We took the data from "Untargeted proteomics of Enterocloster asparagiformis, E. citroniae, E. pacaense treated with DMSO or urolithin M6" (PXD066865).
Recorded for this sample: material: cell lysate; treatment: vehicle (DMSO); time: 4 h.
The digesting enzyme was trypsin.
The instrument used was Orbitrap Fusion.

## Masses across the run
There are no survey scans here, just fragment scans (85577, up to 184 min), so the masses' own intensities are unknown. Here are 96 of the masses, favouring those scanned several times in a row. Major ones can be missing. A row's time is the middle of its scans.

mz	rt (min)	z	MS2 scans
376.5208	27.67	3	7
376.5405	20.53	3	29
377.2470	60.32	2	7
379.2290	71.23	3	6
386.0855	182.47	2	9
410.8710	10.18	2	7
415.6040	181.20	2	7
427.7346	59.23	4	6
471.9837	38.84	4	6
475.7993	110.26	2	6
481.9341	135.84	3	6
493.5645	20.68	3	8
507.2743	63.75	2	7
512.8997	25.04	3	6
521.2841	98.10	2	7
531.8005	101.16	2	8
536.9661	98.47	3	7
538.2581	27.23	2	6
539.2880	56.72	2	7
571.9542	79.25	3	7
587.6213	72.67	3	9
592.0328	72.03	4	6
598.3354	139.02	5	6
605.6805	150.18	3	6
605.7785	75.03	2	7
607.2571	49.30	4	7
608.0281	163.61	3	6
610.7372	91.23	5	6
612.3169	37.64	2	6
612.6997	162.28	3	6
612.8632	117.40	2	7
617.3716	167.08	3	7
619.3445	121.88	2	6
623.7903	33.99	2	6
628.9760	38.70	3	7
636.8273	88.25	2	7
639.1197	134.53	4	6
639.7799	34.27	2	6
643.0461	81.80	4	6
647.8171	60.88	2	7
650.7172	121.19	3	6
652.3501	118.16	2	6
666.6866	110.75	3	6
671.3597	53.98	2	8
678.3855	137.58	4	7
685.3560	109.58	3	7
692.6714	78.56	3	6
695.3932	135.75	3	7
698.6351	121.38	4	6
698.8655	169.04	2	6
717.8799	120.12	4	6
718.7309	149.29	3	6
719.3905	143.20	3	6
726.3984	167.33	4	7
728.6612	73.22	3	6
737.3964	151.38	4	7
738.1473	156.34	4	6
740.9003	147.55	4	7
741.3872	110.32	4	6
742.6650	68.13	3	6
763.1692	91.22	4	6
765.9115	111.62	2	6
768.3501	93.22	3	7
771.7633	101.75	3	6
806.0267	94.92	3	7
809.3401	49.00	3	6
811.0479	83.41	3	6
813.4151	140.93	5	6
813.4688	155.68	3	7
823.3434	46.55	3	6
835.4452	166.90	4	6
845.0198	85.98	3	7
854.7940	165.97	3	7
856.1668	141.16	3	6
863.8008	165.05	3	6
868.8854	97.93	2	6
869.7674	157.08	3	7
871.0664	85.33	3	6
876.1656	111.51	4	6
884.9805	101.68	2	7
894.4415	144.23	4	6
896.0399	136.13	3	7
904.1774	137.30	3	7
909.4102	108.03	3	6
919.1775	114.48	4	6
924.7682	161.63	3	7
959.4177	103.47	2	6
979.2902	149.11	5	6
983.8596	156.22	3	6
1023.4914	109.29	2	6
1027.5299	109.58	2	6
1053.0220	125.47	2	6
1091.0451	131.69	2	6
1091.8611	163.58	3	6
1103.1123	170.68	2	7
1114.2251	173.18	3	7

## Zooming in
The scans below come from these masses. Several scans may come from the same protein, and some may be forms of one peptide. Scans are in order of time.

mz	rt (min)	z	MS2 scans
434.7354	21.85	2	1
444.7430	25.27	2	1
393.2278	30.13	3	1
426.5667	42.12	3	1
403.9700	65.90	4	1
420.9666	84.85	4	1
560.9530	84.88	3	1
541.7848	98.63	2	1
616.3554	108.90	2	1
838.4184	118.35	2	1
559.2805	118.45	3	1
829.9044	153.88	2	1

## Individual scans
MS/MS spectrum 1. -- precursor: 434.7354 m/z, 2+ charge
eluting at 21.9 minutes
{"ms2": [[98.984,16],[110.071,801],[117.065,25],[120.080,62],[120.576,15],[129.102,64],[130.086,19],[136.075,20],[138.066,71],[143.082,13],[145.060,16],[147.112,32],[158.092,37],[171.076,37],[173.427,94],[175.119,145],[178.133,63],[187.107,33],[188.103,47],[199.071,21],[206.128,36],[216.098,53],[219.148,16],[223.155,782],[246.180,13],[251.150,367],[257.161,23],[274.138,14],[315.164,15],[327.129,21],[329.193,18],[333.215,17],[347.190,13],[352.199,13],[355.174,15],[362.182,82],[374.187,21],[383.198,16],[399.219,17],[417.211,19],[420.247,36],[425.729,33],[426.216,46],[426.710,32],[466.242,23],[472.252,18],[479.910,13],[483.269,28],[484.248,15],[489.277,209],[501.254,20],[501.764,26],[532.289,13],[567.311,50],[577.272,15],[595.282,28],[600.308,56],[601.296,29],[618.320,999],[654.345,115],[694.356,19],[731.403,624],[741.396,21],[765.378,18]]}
Hits:
  HIESQVR (99%)
Identified fragments:
y_1: 175.12
y_4: 489.28
y_5: 618.32
y_6: 731.40
b_2: 251.15
b_5: 595.28
b_6: 694.36
y_1-NH3: 158.09
y_2-NH3: 257.16
y_4-NH3: 472.25
y_5-H2O: 600.31
y_5-NH3: 601.30
b_3-H2O: 362.18
b_5-H2O: 577.27
a_2: 223.16
a_3: 352.20
prec-H2O^2: 425.73
int SQ-CO: 188.10
int SQ: 216.10
int SQV: 315.16
immonium H: 110.07

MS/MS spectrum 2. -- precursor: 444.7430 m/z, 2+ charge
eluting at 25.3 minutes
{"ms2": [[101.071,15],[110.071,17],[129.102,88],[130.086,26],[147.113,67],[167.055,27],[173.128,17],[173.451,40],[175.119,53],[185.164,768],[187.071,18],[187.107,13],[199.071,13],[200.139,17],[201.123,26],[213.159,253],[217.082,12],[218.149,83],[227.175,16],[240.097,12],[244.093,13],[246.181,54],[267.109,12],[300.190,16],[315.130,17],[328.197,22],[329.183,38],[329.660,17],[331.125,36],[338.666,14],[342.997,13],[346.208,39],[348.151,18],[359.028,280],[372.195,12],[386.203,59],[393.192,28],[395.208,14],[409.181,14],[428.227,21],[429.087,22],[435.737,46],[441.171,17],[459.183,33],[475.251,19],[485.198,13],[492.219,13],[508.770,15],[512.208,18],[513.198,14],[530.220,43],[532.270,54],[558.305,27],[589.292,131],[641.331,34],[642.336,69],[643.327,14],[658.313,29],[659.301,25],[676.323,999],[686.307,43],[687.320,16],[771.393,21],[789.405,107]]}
Hits:
  VLSGGEQAK (99%)
Identified fragments:
y_1: 147.11
y_2: 218.15
y_3: 346.21
y_4: 475.25
y_5: 532.27
y_6: 589.29
y_7: 676.32
y_7^2: 338.67
y_8: 789.41
y_8^2: 395.21
b_2: 213.16
b_3: 300.19
y_1-H2O: 129.10
y_1-NH3: 130.09
y_2-H2O: 200.14
y_2-NH3: 201.12
y_3-H2O: 328.20
y_3-NH3: 329.18
y_7-H2O: 658.31
y_7-NH3: 659.30
y_7-H2O^2: 329.66
y_8-H2O: 771.39
y_8-H2O^2: 386.20
a_2: 185.16
prec-H2O^2: 435.74
int GE: 187.07
int GGE: 244.09
int GEQ: 315.13
int SGGE: 331.13
immonium Q: 101.07

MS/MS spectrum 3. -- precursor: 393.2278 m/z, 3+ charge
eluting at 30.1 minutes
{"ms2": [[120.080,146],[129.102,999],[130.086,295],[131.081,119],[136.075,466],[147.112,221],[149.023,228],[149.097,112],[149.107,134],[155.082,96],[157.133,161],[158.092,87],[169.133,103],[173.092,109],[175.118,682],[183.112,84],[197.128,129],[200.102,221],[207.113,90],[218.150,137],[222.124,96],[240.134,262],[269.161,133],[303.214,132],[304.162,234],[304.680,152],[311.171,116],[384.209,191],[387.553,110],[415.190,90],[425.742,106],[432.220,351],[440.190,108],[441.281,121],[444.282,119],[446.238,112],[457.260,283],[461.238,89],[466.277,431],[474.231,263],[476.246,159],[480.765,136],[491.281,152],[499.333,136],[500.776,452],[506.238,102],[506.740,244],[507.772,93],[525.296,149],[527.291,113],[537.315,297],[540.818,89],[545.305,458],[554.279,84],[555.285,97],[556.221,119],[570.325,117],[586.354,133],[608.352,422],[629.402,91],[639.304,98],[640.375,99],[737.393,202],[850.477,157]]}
Hits:
  KAQLEAAYKR (99%)
Identified fragments:
y_1: 175.12
y_2: 303.21
y_3: 466.28
y_4: 537.32
y_4^2: 269.16
y_5: 608.35
y_5^2: 304.68
y_6: 737.39
y_7: 850.48
y_7^2: 425.74
y_9^2: 525.30
b_4: 441.28
b_5: 570.33
y_1-NH3: 158.09
y_8-H2O^2: 480.77
b_2-NH3: 183.11
b_3-NH3: 311.17
prec-NH3^3: 387.55
immonium Y: 136.08

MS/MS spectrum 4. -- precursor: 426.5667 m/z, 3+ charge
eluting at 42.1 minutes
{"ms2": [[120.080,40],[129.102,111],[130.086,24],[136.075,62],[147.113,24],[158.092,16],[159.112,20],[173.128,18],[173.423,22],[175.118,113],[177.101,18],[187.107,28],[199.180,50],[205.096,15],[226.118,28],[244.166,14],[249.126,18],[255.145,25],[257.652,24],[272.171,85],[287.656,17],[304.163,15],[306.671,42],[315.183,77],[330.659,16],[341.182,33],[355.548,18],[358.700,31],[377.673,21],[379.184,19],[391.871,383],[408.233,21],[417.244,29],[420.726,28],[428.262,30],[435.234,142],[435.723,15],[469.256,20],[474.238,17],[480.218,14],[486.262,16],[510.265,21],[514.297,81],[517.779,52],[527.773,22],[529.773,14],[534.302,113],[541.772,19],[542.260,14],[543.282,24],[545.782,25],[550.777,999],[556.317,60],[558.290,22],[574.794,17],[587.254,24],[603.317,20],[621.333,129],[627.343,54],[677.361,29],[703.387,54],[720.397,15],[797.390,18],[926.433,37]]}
Hits:
  DKK(cm)QVSVYPR (70%)
Identified fragments:
y_1: 175.12
y_2: 272.17
y_3: 435.23
y_4: 534.30
y_5: 621.33
y_6: 720.40
y_8^2: 517.78
b_4: 558.29
y_1-NH3: 158.09
y_2-NH3: 255.15
y_5-H2O: 603.32
b_2-H2O: 226.12
b_9-H2O^2: 543.28
immonium Y: 136.08

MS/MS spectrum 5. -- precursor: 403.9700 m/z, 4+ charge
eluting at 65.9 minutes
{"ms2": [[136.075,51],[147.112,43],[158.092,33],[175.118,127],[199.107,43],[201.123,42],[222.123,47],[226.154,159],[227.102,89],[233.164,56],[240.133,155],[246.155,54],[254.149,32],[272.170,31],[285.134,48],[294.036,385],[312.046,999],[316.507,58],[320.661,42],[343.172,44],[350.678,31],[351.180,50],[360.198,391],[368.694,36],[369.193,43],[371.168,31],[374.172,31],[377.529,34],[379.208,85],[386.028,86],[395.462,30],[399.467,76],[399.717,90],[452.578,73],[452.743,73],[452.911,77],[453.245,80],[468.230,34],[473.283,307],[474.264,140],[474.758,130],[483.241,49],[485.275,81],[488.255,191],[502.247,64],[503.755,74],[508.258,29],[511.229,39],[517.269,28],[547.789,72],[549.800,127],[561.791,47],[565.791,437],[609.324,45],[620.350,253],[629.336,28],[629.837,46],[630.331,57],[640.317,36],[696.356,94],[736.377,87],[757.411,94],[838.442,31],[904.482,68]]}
Hits:
  EKPKPEFHFLNAR (99%)
Identified fragments:
y_1: 175.12
y_2: 246.16
y_3: 360.20
y_4: 473.28
y_5: 620.35
y_6: 757.41
y_6^2: 379.21
y_7: 904.48
y_7^2: 452.74
y_8^2: 517.27
y_9^2: 565.79
y_9^3: 377.53
y_10^2: 629.84
y_11^3: 452.58
y_1-NH3: 158.09
y_3-NH3: 343.17
y_8-H2O^2: 508.26
b_2-H2O: 240.13
b_7-H2O: 838.44
b_8-H2O^2: 488.26
b_9-H2O^2: 561.79
prec-H2O^4: 399.47
prec-NH3^4: 399.72
int PE-CO: 199.11
int KP: 226.15
int PE: 227.10
int FH: 285.13
int PEF: 374.17
int PEFH: 511.23
int PKPEFH: 736.38
y_11^3 isotope: 452.91
y_11^3 2nd isotope: 453.25

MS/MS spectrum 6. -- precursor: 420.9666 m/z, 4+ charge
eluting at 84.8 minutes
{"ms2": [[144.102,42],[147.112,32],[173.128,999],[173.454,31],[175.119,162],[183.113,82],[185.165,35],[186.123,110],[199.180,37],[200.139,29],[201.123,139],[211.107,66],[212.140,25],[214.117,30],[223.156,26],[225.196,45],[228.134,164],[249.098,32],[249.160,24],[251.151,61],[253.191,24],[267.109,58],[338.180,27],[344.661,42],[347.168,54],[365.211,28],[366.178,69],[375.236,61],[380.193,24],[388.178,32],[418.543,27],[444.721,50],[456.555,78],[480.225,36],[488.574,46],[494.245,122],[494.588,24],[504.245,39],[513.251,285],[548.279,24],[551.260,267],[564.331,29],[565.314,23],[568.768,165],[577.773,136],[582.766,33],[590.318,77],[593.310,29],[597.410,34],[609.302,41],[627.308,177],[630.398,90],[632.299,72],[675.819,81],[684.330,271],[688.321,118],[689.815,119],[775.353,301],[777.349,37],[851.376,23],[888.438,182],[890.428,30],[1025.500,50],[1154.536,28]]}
Hits:
  SILNVEHLSHGFGDR (99%)
Identified fragments:
y_1: 175.12
y_3: 347.17
y_4: 494.25
y_5: 551.26
y_6: 688.32
y_6^2: 344.66
y_7: 775.35
y_7^2: 388.18
y_8: 888.44
y_8^2: 444.72
y_9: 1025.50
y_9^2: 513.25
y_10: 1154.54
y_10^2: 577.77
y_11^2: 627.31
y_11^3: 418.54
y_12^2: 684.33
y_12^3: 456.56
b_2: 201.12
y_9-H2O^2: 504.25
y_10-H2O^2: 568.77
y_12-NH3^2: 675.82
b_2-H2O: 183.11
a_2: 173.13
int NV-CO: 186.12
int LN-CO: 200.14
int NV: 214.12
int HL-CO: 223.16
int LN: 228.13
int EH-H2O: 249.10
int HL: 251.15
int EH: 267.11
int VEH: 366.18
int EHL: 380.19
int NVEH: 480.23

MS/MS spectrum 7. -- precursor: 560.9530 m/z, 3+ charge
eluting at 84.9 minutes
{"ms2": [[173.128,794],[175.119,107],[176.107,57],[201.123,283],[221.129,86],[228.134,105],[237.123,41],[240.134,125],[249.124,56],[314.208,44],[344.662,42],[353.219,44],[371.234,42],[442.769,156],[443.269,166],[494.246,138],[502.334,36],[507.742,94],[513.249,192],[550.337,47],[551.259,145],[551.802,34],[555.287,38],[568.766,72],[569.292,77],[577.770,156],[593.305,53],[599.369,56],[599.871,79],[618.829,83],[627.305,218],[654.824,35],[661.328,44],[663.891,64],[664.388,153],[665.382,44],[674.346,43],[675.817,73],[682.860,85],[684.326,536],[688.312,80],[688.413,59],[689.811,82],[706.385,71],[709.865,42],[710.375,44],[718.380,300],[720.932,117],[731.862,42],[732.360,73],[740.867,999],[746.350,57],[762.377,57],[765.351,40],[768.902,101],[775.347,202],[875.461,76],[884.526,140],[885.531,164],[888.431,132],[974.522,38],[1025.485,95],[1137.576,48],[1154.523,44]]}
The same neutral mass as scan 6, in a different charge state and at about the same time. Recurring here: scan 6's y_7, y_8, y_9, y_9^2, y_10, y_10^2, y_11^2 and y_12^2.
Hits:
  SILNVEHLSHGFGDR (99%)
Identified fragments:
y_1: 175.12
y_5: 551.26
y_6: 688.31
y_6^2: 344.66
y_7: 775.35
y_8: 888.43
y_9: 1025.49
y_9^2: 513.25
y_10: 1154.52
y_10^2: 577.77
y_11^2: 627.31
y_12^2: 684.33
y_13^2: 740.87
y_13^3: 494.25
b_2: 201.12
b_3: 314.21
y_10-H2O^2: 568.77
y_12-NH3^2: 675.82
y_13-H2O^2: 731.86
y_13-NH3^2: 732.36
a_2: 173.13
int LN: 228.13

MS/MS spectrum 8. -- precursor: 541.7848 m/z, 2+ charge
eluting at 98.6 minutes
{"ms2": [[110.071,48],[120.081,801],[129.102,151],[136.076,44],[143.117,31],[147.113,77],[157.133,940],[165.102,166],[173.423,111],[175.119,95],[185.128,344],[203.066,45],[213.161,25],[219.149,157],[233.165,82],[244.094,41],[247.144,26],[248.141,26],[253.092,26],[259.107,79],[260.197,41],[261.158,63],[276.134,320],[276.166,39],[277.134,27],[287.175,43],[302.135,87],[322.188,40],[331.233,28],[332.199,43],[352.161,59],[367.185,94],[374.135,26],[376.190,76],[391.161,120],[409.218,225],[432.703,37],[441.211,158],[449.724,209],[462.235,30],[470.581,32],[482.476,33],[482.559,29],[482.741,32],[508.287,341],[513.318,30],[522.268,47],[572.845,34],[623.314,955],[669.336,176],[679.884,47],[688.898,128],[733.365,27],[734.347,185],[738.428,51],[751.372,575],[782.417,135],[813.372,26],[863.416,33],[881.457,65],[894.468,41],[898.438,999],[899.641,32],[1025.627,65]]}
Hits:
  AIFQDVSFR (99%)
Identified fragments:
y_1: 175.12
y_2: 322.19
y_3: 409.22
y_4: 508.29
y_5: 623.31
y_6: 751.37
y_6^2: 376.19
y_7: 898.44
y_7^2: 449.72
b_2: 185.13
b_3: 332.20
y_6-H2O: 733.37
y_6-NH3: 734.35
y_6-H2O^2: 367.19
y_7-NH3^2: 441.21
a_2: 157.13
int IF-CO: 233.17
int QD: 244.09
int FQ-CO: 248.14
int IF: 261.16
int FQ: 276.13
int DVS: 302.14
int FQD: 391.16
immonium F: 120.08

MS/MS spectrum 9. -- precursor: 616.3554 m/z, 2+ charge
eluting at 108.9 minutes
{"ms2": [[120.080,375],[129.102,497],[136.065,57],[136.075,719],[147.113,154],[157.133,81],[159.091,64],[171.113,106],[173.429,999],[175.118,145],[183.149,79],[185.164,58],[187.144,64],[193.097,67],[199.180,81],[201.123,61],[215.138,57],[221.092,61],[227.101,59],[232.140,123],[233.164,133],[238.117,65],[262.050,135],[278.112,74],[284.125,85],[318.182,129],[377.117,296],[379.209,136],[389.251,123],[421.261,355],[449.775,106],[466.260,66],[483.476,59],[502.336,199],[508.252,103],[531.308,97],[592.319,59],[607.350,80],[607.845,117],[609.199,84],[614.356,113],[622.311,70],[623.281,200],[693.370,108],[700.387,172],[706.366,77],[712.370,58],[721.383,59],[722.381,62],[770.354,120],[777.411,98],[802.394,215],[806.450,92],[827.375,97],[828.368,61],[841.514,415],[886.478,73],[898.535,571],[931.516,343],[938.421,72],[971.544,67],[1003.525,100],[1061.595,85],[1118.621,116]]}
Hits:
  LGYGPEILTIR (99%)
Identified fragments:
y_1: 175.12
y_3: 389.25
y_4: 502.34
y_7: 841.51
y_7^2: 421.26
y_8: 898.54
y_8^2: 449.78
y_9: 1061.60
y_9^2: 531.31
y_10: 1118.62
b_2: 171.11
b_7-H2O: 712.37
prec-H2O^2: 607.35
prec-NH3^2: 607.85
int GYG: 278.11
int GPE: 284.13
immonium Y: 136.08

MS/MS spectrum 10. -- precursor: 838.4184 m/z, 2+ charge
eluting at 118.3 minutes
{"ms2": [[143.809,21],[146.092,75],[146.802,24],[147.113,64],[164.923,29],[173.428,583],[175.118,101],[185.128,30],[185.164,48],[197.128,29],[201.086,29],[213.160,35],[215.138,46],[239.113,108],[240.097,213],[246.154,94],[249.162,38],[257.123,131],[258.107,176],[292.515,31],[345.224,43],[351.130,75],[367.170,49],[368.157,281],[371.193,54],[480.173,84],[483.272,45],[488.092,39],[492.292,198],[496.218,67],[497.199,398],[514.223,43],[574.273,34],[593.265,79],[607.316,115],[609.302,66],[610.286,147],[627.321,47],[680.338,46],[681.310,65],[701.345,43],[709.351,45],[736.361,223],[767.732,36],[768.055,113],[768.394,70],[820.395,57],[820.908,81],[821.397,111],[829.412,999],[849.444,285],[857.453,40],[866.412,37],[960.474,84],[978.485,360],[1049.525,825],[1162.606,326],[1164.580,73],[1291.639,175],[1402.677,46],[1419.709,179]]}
Hits:
  QQQEIAELEDFVAR (99%)
Identified fragments:
y_1: 175.12
y_2: 246.15
y_3: 345.22
y_4: 492.29
y_5: 607.32
y_6: 736.36
y_7: 849.44
y_8: 978.49
y_9: 1049.53
y_10: 1162.61
y_11: 1291.64
y_12: 1419.71
b_2: 257.12
b_4: 514.22
y_8-H2O: 960.47
y_12-NH3: 1402.68
y_12-H2O^2: 701.35
b_2-H2O: 239.11
b_2-NH3: 240.10
b_3-H2O: 367.17
b_3-NH3: 368.16
b_4-H2O: 496.22
b_4-NH3: 497.20
b_5-H2O: 609.30
b_5-NH3: 610.29
b_6-H2O: 680.34
b_6-NH3: 681.31
prec-H2O^2: 829.41
int IA: 185.13
int AE: 201.09
int QE: 258.11
int QEI: 371.19

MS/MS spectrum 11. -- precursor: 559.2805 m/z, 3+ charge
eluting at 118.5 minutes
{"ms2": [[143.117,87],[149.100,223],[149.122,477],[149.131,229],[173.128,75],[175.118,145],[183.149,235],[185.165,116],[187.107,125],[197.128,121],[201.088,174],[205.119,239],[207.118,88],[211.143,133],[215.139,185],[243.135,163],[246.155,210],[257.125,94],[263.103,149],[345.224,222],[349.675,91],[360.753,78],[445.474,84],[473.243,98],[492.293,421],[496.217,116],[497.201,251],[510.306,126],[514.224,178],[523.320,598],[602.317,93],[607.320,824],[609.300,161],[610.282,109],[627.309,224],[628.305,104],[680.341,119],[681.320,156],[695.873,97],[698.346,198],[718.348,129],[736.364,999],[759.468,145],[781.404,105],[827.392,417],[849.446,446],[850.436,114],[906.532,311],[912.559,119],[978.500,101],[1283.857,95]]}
Same neutral mass as scan 10, at another charge and at about the same time. Shared peaks include that scan's y_1, y_2, y_3, y_4, y_5, y_6, y_7 and y_8.
Hits:
  QQQEIAELEDFVAR (99%)
Identified fragments:
y_1: 175.12
y_2: 246.16
y_3: 345.22
y_4: 492.29
y_5: 607.32
y_6: 736.36
y_7: 849.45
y_8: 978.50
b_2: 257.13
b_4: 514.22
b_5: 627.31
b_6: 698.35
b_7: 827.39
y_6-H2O: 718.35
b_4-H2O: 496.22
b_4-NH3: 497.20
b_5-H2O: 609.30
b_5-NH3: 610.28
b_6-H2O: 680.34
b_6-NH3: 681.32
int AE: 201.09
int EI-CO: 215.14
int EI: 243.14
int DF: 263.10

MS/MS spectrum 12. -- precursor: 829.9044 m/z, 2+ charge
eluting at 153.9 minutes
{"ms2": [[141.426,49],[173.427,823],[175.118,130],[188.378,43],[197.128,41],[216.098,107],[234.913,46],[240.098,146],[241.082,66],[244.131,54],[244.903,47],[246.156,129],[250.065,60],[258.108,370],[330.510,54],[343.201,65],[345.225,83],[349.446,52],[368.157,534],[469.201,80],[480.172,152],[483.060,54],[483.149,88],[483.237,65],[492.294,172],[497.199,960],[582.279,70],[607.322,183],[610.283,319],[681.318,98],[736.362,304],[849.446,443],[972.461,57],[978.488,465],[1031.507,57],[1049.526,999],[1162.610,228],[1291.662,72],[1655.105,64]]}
Against scan 11, this peptide measures about 17.03 Da lighter. The peaks in common include that scan's y_1, y_2, y_3, y_4, y_5, y_6, y_7 and y_8. Shifted by that mass: that scan's b_2 to 240.10, b_4 to 497.20, b_5 to 610.28, b_6 to 681.32.
Hits:
  (pyro)-QQQEIAELEDFVAR (99%)
Identified fragments:
y_1: 175.12
y_2: 246.16
y_3: 345.23
y_4: 492.29
y_5: 607.32
y_6: 736.36
y_7: 849.45
y_8: 978.49
y_9: 1049.53
y_10: 1162.61
y_11: 1291.66
b_2: 240.10
b_3: 368.16
b_4: 497.20
b_5: 610.28
b_6: 681.32
y_9-H2O: 1031.51
b_4-NH3: 480.17
a_4: 469.20
int QE: 258.11

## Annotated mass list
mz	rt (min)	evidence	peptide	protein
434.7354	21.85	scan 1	HIESQVR	ATP-binding cassette domain-containing protein (A0AA41KB08)
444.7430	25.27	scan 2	VLSGGEQAK	ATP-binding cassette domain-containing protein (A0AA41KB08)
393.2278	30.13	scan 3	KAQLEAAYKR	ATP-binding cassette domain-containing protein (A0AA41KB08)
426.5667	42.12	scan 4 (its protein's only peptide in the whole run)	DKK(cm)QVSVYPR (uncertain)	rpmA, if the peptide is right (rests on one peptide)
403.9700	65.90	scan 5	EKPKPEFHFLNAR	ATP-binding cassette domain-containing protein (A0AA41KB08)
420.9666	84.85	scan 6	SILNVEHLSHGFGDR	ATP-binding cassette domain-containing protein (A0AA41KB08)
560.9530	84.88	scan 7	SILNVEHLSHGFGDR	ATP-binding cassette domain-containing protein (A0AA41KB08)
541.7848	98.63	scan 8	AIFQDVSFR	a variant or close relative of ATP-binding cassette domain-containing protein (A0AA41KB08)
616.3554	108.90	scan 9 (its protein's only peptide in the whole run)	LGYGPEILTIR	rsmH (rests on one peptide)
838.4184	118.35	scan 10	QQQEIAELEDFVAR	a variant or close relative of ATP-binding cassette domain-containing protein (A0AA41KB08)
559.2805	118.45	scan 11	QQQEIAELEDFVAR	a variant or close relative of ATP-binding cassette domain-containing protein (A0AA41KB08)
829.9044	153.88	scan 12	(pyro)-QQQEIAELEDFVAR	a variant or close relative of ATP-binding cassette domain-containing protein (A0AA41KB08)

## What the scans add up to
- Scans 1, 2, 3, 5, 6, 7, 8, 10, 11 and 12: 7 peptides of ATP-binding cassette domain-containing protein (GPL26_29060, A0AA41KB08, Enterocloster citroniae) or of its close relatives.